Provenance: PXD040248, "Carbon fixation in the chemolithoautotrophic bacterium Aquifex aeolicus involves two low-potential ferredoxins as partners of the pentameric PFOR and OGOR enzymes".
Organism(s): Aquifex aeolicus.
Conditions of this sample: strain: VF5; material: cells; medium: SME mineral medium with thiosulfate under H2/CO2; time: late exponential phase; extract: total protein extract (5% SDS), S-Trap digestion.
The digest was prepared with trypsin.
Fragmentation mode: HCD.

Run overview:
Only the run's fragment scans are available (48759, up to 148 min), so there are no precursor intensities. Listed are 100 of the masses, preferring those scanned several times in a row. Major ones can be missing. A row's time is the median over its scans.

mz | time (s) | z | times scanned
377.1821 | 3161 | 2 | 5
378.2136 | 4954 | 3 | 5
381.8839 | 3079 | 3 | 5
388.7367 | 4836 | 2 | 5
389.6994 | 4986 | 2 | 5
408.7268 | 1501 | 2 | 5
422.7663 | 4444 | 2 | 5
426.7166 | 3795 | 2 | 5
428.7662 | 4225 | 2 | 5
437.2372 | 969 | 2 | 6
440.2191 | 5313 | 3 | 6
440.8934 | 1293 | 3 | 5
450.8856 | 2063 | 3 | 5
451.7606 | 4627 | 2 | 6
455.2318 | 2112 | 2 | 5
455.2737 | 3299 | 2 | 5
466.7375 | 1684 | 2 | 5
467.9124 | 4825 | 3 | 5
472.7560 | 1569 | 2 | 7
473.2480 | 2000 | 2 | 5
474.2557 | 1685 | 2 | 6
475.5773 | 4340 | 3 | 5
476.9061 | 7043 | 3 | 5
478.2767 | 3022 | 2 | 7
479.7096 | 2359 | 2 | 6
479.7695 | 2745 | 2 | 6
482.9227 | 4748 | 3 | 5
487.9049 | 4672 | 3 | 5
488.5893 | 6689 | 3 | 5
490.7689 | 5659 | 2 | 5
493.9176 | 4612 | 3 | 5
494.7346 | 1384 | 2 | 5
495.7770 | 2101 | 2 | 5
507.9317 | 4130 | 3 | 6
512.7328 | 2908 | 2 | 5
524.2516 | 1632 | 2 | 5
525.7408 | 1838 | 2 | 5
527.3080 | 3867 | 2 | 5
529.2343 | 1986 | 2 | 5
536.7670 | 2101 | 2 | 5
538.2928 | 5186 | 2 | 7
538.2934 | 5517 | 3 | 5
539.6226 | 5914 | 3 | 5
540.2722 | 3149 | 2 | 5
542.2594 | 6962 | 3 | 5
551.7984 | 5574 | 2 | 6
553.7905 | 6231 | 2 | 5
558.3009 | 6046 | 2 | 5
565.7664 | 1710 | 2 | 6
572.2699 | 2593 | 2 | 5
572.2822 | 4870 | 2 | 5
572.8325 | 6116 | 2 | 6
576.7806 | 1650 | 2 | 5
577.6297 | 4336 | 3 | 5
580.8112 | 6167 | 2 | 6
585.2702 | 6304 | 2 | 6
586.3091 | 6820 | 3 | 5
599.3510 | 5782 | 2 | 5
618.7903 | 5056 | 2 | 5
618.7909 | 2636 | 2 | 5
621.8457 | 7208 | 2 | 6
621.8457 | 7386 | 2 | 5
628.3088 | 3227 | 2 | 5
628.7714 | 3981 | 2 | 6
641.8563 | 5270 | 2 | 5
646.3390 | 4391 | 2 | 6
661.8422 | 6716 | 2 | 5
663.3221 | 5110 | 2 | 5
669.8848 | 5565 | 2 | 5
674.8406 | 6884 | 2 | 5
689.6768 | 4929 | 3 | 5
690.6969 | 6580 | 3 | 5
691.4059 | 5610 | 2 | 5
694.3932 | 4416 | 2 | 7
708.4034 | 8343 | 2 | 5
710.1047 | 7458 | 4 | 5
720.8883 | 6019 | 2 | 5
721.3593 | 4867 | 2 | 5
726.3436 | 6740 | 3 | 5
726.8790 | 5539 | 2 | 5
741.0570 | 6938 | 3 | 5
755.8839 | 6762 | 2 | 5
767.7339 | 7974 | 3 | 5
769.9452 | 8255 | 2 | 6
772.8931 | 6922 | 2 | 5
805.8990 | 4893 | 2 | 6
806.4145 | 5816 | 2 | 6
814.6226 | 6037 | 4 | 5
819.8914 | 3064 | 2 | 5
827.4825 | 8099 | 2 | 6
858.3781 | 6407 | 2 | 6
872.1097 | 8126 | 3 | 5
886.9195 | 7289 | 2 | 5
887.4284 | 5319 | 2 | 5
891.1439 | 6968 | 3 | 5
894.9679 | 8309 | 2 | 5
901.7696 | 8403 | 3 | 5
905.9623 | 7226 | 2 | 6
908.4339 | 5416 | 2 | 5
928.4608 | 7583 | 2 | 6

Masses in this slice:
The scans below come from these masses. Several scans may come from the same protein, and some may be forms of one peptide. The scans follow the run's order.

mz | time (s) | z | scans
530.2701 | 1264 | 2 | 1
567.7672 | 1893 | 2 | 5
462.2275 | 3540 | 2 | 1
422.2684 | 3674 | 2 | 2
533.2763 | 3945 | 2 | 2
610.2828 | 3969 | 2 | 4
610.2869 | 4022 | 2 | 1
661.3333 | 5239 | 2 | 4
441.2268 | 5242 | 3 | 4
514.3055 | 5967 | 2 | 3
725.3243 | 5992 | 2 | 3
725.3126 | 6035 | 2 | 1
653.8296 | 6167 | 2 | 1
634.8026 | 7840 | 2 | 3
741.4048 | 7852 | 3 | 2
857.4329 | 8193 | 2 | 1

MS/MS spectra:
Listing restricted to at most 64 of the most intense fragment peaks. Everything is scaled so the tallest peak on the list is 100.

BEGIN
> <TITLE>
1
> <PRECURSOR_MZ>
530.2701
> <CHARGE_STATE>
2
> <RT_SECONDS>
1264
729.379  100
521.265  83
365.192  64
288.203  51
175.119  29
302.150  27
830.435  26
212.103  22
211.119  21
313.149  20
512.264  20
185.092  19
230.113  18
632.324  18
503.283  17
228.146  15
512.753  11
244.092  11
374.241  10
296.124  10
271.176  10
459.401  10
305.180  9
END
Call: QTTPEENLK - near certain
Source protein: CN hydrolase domain-containing protein (aq_103, O66508)
Matched peaks:
729.379,y6
521.265,precursor-H2O++
365.192,y6++
830.435,y7
212.103,b2-H2O
313.149,b3-H2O
230.113,b2
632.324,y5
503.283,y4
244.092,int. EN
374.241,y3

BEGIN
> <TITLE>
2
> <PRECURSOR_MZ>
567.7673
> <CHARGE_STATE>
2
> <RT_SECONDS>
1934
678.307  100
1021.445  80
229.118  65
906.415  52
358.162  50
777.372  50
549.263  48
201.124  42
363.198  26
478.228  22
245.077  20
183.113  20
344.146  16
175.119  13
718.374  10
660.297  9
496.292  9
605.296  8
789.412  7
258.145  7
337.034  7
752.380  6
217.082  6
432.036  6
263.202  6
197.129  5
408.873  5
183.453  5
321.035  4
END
Call: IDEVEADTSR - near certain
Source protein: SCP2 domain-containing protein (aq_026, O66445)
Matched peaks:
678.307,y6
1021.445,y9
229.118,b2
906.415,y8
358.162,b3
777.372,y7
549.263,y5
201.124,a2
363.198,y3
478.228,y4
245.077,int. DE
344.146,int. DEV
175.119,y1
660.297,y6-H2O
217.082,int. DT

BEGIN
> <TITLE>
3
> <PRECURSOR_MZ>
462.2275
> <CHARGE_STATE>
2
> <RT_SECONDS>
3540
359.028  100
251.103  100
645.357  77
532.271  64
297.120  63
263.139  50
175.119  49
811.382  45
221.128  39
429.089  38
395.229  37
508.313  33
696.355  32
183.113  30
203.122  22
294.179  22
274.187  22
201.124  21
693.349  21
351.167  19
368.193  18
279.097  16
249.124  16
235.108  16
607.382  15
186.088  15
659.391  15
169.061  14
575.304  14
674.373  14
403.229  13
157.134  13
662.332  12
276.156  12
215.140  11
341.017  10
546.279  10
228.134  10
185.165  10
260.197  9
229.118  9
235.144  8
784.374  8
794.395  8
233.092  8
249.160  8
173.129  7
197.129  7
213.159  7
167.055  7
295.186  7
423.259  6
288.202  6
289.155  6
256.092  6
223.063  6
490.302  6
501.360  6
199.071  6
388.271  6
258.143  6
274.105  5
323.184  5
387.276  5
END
Call: DYIEEVR - near certain
Source protein: CN hydrolase domain-containing protein (aq_103, O66508)
Matched peaks:
251.103,a2
645.357,y5
532.271,y4
175.119,y1
274.187,y2
279.097,b2
403.229,y3
323.184,y5++

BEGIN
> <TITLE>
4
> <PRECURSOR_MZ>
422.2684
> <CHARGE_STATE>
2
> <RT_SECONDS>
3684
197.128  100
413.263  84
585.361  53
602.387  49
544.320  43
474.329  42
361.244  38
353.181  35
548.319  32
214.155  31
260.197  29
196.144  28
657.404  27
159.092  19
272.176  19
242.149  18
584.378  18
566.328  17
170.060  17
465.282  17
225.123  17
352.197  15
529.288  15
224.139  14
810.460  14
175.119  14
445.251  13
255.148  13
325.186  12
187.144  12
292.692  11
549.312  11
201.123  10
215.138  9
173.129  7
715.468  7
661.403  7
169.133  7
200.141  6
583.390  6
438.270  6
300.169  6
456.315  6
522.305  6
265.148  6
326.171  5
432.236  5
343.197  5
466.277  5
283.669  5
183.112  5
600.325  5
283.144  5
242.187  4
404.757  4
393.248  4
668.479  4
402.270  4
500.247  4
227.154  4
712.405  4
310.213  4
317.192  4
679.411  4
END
Call: QIQLTIK - near certain
Source protein: SCP2 domain-containing protein (aq_026, O66445)
Matched peaks:
197.128,int. LT-H2O
413.263,precursor-H2O++
585.361,y5-NH3
602.387,y5
474.329,y4
361.244,y3
353.181,b3-NH3
214.155,a2
260.197,y2
242.149,b2
584.378,y5-H2O
566.328,b5-H2O
465.282,b4-H2O
225.123,b2-NH3
352.197,b3-H2O
224.139,b2-H2O
325.186,int. QLT-H2O
187.144,int. LT-CO
292.692,y5-H2O++
215.138,int. LT
715.468,y6
456.315,y4-H2O
343.197,int. QLT
242.187,y2-H2O
679.411,b6-H2O
Probable co-eluting peptide: WLVQAAR/2 at m/z 422.25, with y1 175.119, b2 300.169, y3 317.192, y4 445.251, y5 544.320, y6 657.404

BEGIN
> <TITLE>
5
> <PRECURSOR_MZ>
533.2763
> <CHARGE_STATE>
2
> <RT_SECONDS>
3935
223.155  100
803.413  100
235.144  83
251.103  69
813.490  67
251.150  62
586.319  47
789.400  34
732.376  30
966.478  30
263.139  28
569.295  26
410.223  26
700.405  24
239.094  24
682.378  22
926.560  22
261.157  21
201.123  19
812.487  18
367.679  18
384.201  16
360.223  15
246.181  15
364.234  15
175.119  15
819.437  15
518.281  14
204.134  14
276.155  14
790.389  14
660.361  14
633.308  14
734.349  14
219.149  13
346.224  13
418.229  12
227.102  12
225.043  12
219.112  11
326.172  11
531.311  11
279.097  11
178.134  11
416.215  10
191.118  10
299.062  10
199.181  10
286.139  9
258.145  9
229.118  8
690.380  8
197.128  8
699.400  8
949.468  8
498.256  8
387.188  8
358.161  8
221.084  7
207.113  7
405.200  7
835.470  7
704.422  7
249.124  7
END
Call: VYAVDLEEK - near certain
Source protein: Methyltransferase type 11 domain-containing protein (aq_262, O66620)
Matched peaks:
803.413,y7
235.144,a2
732.376,y6
966.478,y8
263.139,b2
518.281,y4
276.155,y2
633.308,y5
286.139,int. AVD
258.145,y2-H2O
387.188,y3-H2O
358.161,int. DLE
405.200,y3
Probable co-eluting peptide: HIILPEVGGK/2 at m/z 531.82, with y2 204.134, b2 251.150, y3 261.157, y4 360.223, b3 364.234, y6 586.319, y7 699.400, y8 812.487

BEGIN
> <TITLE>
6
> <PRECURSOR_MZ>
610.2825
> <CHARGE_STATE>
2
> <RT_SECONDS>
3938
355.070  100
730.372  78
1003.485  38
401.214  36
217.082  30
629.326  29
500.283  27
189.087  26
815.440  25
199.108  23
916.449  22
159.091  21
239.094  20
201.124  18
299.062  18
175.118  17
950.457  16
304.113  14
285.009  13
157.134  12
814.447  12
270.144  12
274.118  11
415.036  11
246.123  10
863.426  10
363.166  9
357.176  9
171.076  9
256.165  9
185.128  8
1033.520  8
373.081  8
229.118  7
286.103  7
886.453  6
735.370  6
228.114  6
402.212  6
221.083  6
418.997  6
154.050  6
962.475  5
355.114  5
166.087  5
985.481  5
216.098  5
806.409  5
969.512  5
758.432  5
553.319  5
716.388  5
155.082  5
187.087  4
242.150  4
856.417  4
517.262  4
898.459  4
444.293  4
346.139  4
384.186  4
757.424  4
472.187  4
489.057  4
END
Call: SESWTEVPER - near certain
Source protein: SCP2 domain-containing protein (aq_026, O66445)
Matched peaks:
730.372,y6
1003.485,y8
401.214,y3
217.082,b2
629.326,y5
500.283,y4
189.087,a2
916.449,y7
159.091,immonium W
201.124,int. EV-CO
175.118,y1
304.113,b3
274.118,int. SW
246.123,int. SW-CO
357.176,y6-NH3++
229.118,int. EV
286.103,b3-H2O
985.481,y8-H2O
384.186,y3-NH3
472.187,b4-H2O
Probable co-eluting peptide: AIAM[Oxidation]GPTDGLVR/2 at m/z 608.82, with b2 185.128, b3 256.165, y4 444.293, y7 757.424, y8 814.447

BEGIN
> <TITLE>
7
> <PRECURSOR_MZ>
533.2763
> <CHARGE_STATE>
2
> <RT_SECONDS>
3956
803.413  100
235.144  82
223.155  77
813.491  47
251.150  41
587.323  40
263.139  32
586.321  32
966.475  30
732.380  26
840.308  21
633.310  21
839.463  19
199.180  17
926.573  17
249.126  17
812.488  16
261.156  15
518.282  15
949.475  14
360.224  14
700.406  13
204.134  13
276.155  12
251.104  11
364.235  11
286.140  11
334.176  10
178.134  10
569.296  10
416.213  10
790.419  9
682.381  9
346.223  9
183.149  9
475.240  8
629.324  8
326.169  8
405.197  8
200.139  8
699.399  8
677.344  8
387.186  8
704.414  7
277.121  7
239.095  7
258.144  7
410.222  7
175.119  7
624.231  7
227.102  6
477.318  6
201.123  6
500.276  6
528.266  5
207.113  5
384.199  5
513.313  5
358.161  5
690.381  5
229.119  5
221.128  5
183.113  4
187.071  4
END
Same precursor as scan 5 and at about the same time. Shared peaks include that scan's b2, y2, y3, y4, y5, y6, y7 and y8.
Call: VYAVDLEEK - near certain
Source protein: Methyltransferase type 11 domain-containing protein (aq_262, O66620)
Matched peaks:
803.413,y7
235.144,a2
263.139,b2
966.475,y8
732.380,y6
633.310,y5
518.282,y4
276.155,y2
286.140,int. AVD
334.176,b3
405.197,y3
387.186,y3-H2O
258.144,y2-H2O
500.276,y4-H2O
358.161,int. DLE
Probable co-eluting peptide: HIILPEVGGK/2 at m/z 531.82, with y2 204.134, b2 251.150, y3 261.156, y4 360.224, b3 364.235, b4 477.318, y6 586.321, y7 699.399, y8 812.488

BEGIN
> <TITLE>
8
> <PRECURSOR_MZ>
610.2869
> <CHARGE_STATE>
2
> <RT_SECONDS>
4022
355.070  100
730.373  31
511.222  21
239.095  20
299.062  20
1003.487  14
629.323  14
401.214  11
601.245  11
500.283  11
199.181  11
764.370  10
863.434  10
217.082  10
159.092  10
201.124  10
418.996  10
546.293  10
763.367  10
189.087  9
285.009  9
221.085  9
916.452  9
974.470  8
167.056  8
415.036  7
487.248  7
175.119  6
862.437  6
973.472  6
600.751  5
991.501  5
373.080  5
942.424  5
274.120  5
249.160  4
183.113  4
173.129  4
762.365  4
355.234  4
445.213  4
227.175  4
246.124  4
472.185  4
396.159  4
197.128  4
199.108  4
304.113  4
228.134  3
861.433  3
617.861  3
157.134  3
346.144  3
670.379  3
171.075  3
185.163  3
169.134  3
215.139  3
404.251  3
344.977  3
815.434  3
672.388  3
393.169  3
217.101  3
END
The same precursor as scan 6. Recurring here: scan 6's b3, y1, y3, y4, y5, y6, y7 and y8.
Call: SESWTEVPER - very likely
Source protein: SCP2 domain-containing protein (aq_026, O66445)
Matched peaks:
730.373,y6
1003.487,y8
629.323,y5
401.214,y3
500.283,y4
217.082,b2
159.092,immonium W
189.087,a2
916.452,y7
175.119,y1
472.185,b4-H2O
304.113,b3

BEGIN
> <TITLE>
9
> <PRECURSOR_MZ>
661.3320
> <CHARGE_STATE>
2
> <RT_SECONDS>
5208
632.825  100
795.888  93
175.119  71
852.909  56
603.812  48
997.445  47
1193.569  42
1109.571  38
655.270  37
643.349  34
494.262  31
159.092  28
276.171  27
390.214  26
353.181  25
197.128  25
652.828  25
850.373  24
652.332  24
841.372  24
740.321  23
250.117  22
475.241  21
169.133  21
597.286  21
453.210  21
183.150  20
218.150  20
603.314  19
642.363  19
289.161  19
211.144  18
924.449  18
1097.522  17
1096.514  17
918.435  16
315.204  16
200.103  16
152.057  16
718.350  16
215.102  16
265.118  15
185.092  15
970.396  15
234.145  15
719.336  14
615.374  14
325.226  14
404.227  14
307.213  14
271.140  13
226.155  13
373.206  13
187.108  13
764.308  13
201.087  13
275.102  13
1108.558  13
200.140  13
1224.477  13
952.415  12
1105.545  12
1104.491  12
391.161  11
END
Call: KPVFMDAEWAK - near certain
Source protein: SCP2 domain-containing protein (aq_026, O66445)
Matched peaks:
997.445,y8
1193.569,y10
159.092,immonium W
652.828,precursor-NH3++
850.373,y7
652.332,precursor-H2O++
597.286,y10++
218.150,y2
1097.522,y9 M+1
1096.514,y9
918.435,b8
718.350,b6
719.336,y6
325.226,b3
404.227,y3
307.213,b3-H2O
226.155,b2
200.140,y2-H2O

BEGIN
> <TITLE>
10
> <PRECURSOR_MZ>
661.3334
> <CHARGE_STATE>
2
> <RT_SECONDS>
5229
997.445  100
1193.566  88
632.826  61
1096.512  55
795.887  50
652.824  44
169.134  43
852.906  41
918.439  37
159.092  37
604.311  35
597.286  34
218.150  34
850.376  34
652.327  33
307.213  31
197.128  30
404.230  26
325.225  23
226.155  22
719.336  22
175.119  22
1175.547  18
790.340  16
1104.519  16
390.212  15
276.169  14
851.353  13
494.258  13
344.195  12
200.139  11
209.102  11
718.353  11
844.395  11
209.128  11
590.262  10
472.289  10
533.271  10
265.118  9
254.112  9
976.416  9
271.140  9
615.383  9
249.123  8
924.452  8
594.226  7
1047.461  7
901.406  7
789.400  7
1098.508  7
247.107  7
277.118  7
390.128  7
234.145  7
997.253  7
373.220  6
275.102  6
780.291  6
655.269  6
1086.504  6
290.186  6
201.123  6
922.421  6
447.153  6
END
The same precursor as scan 9 and at about the same time. Recurring here: that scan's y2, y3, y6, y7, y8, y9, y10 and y10++.
Call: KPVFMDAEWAK - near certain
Source protein: SCP2 domain-containing protein (aq_026, O66445)
Matched peaks:
997.445,y8
1193.566,y10
1096.512,y9
652.824,precursor-NH3++
169.134,int. PV-CO
918.439,b8
159.092,immonium W
604.311,y5
597.286,y10++
218.150,y2
850.376,y7
652.327,precursor-H2O++
307.213,b3-H2O
197.128,int. PV
404.230,y3
325.225,b3
226.155,b2
719.336,y6
1175.547,b10
1104.519,b9
344.195,int. PVF
200.139,y2-H2O
718.353,b6
209.128,b2-NH3
590.262,int. PVFMD
472.289,b4
533.271,y4
901.406,b8-NH3
789.400,b7
1086.504,b9-H2O
201.123,y2-NH3
447.153,int. MDAE

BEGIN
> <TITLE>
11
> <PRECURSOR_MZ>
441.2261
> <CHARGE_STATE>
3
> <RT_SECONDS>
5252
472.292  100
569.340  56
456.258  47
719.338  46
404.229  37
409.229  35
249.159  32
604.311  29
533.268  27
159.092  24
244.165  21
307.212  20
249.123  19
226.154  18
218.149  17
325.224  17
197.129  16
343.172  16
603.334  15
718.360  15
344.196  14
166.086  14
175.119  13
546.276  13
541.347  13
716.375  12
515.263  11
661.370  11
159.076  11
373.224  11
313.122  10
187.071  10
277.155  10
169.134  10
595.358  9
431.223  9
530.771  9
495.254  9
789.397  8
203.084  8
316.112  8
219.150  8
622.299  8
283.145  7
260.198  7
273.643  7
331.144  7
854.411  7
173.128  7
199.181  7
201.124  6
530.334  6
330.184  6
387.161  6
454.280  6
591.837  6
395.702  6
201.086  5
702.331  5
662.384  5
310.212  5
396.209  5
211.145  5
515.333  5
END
The same neutral mass as scan 10, at another charge and at about the same time. Shared peaks include that scan's b4, b6, b7, y2, y3, y4, y5 and y6.
Call: KPVFMDAEWAK - near certain
Source protein: SCP2 domain-containing protein (aq_026, O66445)
Matched peaks:
472.292,b4
719.338,y6
404.229,y3
604.311,y5
533.268,y4
159.092,immonium W
307.212,b3-H2O
226.154,b2
218.149,y2
325.224,b3
197.129,int. PV
603.334,b5
718.360,b6
344.196,int. PVF
515.263,y4-H2O
159.076,int. DA-CO
187.071,int. DA
169.134,int. PV-CO
789.397,b7
316.112,int. DAE
201.124,y2-NH3
454.280,b4-H2O
201.086,int. AE

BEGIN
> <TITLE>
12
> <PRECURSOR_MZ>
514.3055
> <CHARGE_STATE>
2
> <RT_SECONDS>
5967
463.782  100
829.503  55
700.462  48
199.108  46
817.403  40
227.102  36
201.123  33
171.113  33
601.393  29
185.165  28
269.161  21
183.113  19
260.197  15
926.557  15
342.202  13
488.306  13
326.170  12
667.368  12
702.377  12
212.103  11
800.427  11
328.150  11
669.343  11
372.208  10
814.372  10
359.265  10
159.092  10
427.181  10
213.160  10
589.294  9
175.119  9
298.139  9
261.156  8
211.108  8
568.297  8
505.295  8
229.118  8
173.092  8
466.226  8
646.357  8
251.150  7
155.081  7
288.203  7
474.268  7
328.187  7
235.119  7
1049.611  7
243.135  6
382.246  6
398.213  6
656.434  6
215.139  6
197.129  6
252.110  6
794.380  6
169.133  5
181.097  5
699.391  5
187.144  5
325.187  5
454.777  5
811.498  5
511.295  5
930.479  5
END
Call: TPEVLEVLK - near certain
Source protein: CN hydrolase domain-containing protein (aq_103, O66508)
Matched peaks:
463.782,y8++
829.503,y7
700.462,y6
199.108,b2
227.102,int. PE
201.123,int. EV-CO
171.113,a2
601.393,y5
185.165,int. VL-CO
260.197,y2
926.557,y8
342.202,int. EVL
488.306,y4
326.170,int. PEV
667.368,int. PEVLEV
328.150,b3
669.343,b6
359.265,y3
213.160,int. VL
211.108,int. EV-H2O
568.297,int. PEVLE
505.295,precursor-H2O++
229.118,int. EV
243.135,int. LE
215.139,int. LE-CO
181.097,b2-H2O
454.777,y8-H2O++
811.498,y7-H2O

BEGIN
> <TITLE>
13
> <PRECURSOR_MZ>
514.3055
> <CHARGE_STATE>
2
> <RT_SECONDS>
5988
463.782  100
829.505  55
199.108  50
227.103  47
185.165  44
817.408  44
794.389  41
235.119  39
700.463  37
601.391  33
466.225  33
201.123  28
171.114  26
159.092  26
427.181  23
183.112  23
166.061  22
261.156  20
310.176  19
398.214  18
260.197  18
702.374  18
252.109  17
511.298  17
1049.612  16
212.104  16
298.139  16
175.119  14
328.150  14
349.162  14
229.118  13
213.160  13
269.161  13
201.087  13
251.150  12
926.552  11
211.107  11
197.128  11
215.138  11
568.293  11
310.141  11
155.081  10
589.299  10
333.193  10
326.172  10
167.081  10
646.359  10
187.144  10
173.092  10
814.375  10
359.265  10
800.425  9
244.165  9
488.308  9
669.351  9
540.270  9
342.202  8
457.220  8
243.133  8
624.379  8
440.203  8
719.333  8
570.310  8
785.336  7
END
Same precursor as scan 12 and at about the same time. Recurring here: scan 12's y2, y3, y4, y5, y6, y7, y8 and y8++.
Call: TPEVLEVLK - near certain
Source protein: CN hydrolase domain-containing protein (aq_103, O66508)
Matched peaks:
463.782,y8++
829.505,y7
199.108,b2
700.463,y6
601.391,y5
171.114,a2
260.197,y2
328.150,b3
926.552,y8
310.141,b3-H2O
326.172,int. PEV
359.265,y3
488.308,y4
669.351,b6
342.202,int. EVL

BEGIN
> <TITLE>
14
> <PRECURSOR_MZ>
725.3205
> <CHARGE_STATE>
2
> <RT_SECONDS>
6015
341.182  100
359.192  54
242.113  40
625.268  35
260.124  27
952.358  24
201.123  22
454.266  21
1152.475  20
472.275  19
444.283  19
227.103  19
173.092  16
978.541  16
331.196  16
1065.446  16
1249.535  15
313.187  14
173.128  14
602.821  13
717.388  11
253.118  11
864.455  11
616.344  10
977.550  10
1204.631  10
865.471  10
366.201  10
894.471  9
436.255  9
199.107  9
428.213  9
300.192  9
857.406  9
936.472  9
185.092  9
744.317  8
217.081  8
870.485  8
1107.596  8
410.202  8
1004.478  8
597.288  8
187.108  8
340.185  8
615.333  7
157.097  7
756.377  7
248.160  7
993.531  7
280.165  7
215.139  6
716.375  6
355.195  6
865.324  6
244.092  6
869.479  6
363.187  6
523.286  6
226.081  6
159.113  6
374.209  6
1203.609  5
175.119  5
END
Call: TDNDFLM[Oxidation]YADTK - likely
Source protein: SCP2 domain-containing protein (aq_026, O66445), if the peptide is right
Matched peaks:
857.406,y7
744.317,y6
217.081,b2
1004.478,y8
597.288,y5
248.160,y2
363.187,y3

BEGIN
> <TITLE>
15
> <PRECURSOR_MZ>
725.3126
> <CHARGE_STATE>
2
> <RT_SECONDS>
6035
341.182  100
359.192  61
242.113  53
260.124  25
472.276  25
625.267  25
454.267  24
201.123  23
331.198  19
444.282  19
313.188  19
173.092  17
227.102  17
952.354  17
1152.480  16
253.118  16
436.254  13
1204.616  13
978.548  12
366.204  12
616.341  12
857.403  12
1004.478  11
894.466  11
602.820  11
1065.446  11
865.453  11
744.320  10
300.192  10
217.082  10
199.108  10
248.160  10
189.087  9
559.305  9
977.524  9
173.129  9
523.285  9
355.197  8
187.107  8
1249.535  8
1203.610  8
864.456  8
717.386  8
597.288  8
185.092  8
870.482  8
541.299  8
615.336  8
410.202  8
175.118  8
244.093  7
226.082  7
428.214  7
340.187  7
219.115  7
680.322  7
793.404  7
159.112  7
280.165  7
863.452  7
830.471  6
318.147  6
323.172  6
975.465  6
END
Call: TDNDFLM[Oxidation]YADTK - very likely
Source protein: SCP2 domain-containing protein (aq_026, O66445)
Matched peaks:
857.403,y7
1004.478,y8
744.320,y6
217.082,b2
248.160,y2
189.087,a2
597.288,y5
680.322,y6-CH4SO
793.404,y7-CH4SO

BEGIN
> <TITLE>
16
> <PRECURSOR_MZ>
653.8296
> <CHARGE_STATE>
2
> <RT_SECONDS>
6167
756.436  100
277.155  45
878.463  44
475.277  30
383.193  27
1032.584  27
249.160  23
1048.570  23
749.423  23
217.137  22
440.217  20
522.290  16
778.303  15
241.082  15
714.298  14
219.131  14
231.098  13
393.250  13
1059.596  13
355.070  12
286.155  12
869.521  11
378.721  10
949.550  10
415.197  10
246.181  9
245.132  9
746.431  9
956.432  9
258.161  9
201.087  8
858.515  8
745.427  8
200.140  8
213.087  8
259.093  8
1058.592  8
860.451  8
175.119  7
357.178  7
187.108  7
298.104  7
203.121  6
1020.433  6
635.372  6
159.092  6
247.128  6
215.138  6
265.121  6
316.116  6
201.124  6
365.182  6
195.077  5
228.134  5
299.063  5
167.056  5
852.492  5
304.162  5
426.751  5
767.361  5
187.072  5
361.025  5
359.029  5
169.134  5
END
Call: EEGIENIEFVK - near certain
Source protein: Methyltransferase type 11 domain-containing protein (aq_262, O66620)
Matched peaks:
878.463,y7
1048.570,y9
749.423,y6
522.290,y4
241.082,b2-H2O
231.098,a2
393.250,y3
246.181,y2
259.093,b2
860.451,y7-H2O
357.178,int. IEN
298.104,b3-H2O
635.372,y5
316.116,b3
767.361,b7-H2O

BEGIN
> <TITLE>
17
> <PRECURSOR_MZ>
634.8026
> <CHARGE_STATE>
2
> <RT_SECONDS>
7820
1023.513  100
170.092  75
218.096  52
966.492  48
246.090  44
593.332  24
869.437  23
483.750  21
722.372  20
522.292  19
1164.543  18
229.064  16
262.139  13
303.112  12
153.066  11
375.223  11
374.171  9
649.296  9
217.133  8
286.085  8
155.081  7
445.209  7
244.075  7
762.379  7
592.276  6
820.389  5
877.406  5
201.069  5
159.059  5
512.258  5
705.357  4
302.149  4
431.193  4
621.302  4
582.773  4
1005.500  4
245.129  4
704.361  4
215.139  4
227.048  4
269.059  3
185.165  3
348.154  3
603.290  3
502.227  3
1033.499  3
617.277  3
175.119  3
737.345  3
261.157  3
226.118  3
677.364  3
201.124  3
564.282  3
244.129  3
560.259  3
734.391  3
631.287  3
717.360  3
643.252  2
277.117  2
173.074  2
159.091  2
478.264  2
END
Call: NMGPFEAFLDK - near certain
Source protein: SCP2 domain-containing protein (aq_026, O66445)
Matched peaks:
1023.513,y9
218.096,a2
966.492,y8
246.090,b2
593.332,y5
869.437,y7
483.750,y8++
722.372,y6
522.292,y4
229.064,b2-NH3
262.139,y2
303.112,b3
375.223,y3
374.171,int. PFE
217.133,int. PF-CO
286.085,b3-NH3
155.081,int. GP
445.209,int. PFEA
592.276,int. PFEAF
512.258,y9++
705.357,int. PFEAFL
302.149,int. GPF
431.193,int. GPFE
1005.500,y9-H2O
245.129,int. PF
704.361,y6-H2O
348.154,int. FEA
261.157,int. FL
244.129,y2-H2O
277.117,int. FE

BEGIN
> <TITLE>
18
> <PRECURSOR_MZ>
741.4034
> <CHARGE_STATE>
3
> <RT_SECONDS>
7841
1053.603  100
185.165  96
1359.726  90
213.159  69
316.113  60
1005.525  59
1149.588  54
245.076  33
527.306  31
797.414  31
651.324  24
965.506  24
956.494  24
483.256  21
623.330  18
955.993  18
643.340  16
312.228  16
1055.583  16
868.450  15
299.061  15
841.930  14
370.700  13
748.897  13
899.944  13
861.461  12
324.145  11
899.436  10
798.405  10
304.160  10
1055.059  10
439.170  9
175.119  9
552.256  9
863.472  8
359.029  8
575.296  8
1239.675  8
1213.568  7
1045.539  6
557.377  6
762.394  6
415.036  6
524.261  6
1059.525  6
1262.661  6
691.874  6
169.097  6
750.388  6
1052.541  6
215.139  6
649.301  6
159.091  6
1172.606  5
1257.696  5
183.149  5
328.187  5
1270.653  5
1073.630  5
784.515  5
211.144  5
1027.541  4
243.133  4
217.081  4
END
Call: IVVIDWHPLPSPAGPPLEER - near certain
Source protein: Methyltransferase type 11 domain-containing protein (aq_262, O66620)
Matched peaks:
185.165,a2
1359.726,y13
213.159,b2
1005.525,y18++
1149.588,y11
797.414,y7
965.506,y9
956.494,y17++ M+1
483.256,y9++
623.330,y12-NH3++
955.993,y17++
643.340,y5
312.228,b3
868.450,y8
841.930,y15++
370.700,y6++
748.897,y14++
324.145,int. WH
304.160,y2
1055.059,y19++
439.170,int. DWH
175.119,y1
552.256,int. IDWH
863.472,b7
575.296,y11++
1239.675,b11-H2O
1262.661,y12
169.097,int. PA
1052.541,y10
215.139,int. LE-CO
159.091,immonium W
1257.696,b11
183.149,int. PL-CO
328.187,int. VID
211.144,int. PL
243.133,int. LE

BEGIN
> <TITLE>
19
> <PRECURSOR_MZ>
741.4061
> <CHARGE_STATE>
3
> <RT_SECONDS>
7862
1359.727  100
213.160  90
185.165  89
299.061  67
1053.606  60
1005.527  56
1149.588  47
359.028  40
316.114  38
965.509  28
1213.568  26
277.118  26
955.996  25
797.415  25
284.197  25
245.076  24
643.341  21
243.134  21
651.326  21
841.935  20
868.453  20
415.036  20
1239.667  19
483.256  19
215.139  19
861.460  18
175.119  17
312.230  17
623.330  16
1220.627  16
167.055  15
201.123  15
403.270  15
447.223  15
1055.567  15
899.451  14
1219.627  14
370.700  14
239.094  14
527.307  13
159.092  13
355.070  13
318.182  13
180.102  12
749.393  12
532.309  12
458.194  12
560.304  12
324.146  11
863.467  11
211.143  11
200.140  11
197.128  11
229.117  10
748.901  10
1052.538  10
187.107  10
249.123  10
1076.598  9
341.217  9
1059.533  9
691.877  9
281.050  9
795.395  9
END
The same precursor as scan 18 and at about the same time. Recurring here: scan 18's y9++, y10, y11, y13, y14++, y15++, y17++ and y18++.
Call: IVVIDWHPLPSPAGPPLEER - near certain
Source protein: Methyltransferase type 11 domain-containing protein (aq_262, O66620)
Matched peaks:
1359.727,y13
213.160,b2
185.165,a2
1005.527,y18++
1149.588,y11
965.509,y9
955.996,y17++
797.415,y7
643.341,y5
243.134,int. LE
841.935,y15++
868.453,y8
483.256,y9++
215.139,int. LE-CO
175.119,y1
312.230,b3
623.330,y12-NH3++
201.123,int. ID-CO
899.451,y16++
370.700,y6++
159.092,immonium W
324.146,int. WH
211.143,int. PL
229.117,int. ID
748.901,y14++
1052.538,y10

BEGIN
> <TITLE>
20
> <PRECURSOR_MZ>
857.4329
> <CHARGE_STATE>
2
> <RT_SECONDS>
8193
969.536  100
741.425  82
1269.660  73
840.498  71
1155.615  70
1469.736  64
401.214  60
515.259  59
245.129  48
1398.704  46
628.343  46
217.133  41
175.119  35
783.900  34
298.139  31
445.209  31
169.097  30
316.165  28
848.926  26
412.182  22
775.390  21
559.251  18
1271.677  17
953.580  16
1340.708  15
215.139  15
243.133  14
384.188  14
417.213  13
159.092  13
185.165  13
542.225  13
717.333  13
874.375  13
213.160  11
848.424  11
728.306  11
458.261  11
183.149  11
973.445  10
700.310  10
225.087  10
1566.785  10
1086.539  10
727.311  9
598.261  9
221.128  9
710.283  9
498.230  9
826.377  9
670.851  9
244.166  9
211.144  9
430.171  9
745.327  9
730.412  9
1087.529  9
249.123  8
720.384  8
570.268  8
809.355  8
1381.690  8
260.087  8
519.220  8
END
Call: FPAENWEVLLNPER - near certain
Source protein: Methyltransferase type 11 domain-containing protein (aq_262, O66620)
Matched peaks:
969.536,y8
741.425,y6
1269.660,y10
840.498,y7
1155.615,y9
1469.736,y12
401.214,y3
515.259,y4
245.129,b2
1398.704,y11
628.343,y5
217.133,a2
175.119,y1
783.900,y13++
298.139,int. PAE
445.209,b4
169.097,int. PA
316.165,b3
848.926,precursor-NH3++
412.182,int. PAEN
775.390,y13-NH3++
559.251,b5
384.188,y3-NH3
417.213,a4
159.092,immonium W
185.165,int. VL-CO
542.225,b5-NH3
717.333,a6
874.375,b7
213.160,int. VL
848.424,precursor-H2O++
728.306,b6-NH3
973.445,b8
1566.785,y13
598.261,int. PAENW
498.230,y4-NH3
430.171,int. ENW
745.327,b6

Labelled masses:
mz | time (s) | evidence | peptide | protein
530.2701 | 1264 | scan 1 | QTTPEENLK | CN hydrolase domain-containing protein (O66508)
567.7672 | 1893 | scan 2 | IDEVEADTSR | SCP2 domain-containing protein (O66445)
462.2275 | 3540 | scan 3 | DYIEEVR | CN hydrolase domain-containing protein (O66508)
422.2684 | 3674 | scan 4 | QIQLTIK | SCP2 domain-containing protein (O66445)
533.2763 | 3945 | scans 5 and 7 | VYAVDLEEK | Methyltransferase type 11 domain-containing protein (O66620)
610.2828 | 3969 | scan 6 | SESWTEVPER | SCP2 domain-containing protein (O66445)
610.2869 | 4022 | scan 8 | SESWTEVPER | SCP2 domain-containing protein (O66445)
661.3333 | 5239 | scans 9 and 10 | KPVFMDAEWAK | SCP2 domain-containing protein (O66445)
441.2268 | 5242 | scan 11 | KPVFMDAEWAK | SCP2 domain-containing protein (O66445)
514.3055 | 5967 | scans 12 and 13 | TPEVLEVLK | CN hydrolase domain-containing protein (O66508)
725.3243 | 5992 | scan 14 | TDNDFLM[Oxidation]YADTK (uncertain) | SCP2 domain-containing protein (O66445), if the peptide is right
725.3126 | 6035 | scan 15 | TDNDFLM[Oxidation]YADTK | SCP2 domain-containing protein (O66445)
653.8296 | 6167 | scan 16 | EEGIENIEFVK | Methyltransferase type 11 domain-containing protein (O66620)
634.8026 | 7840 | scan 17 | NMGPFEAFLDK | SCP2 domain-containing protein (O66445)
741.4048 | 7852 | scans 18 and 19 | IVVIDWHPLPSPAGPPLEER | Methyltransferase type 11 domain-containing protein (O66620)
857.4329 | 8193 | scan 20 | FPAENWEVLLNPER | Methyltransferase type 11 domain-containing protein (O66620)

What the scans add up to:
- Scans 1, 3, 12 and 13: 3 peptides of CN hydrolase domain-containing protein (aq_103, O66508). These scans cover residues 10-18, 55-63 and 231-237 of its 246 residues.
- Scans 2, 4, 6, 8, 9, 10, 11, 15 and 17: 6 peptides of SCP2 domain-containing protein (aq_026, O66445). These scans cover residues 17-27, 46-55, 69-75, 94-105 and 138-158 of its 160 residues. Scan 14 may belong here too.
- Scans 5, 7, 16, 18, 19 and 20: 4 peptides of Methyltransferase type 11 domain-containing protein (aq_262, O66620). These scans cover residues 5-18, 60-68, 79-89 and 134-153 of its 189 residues.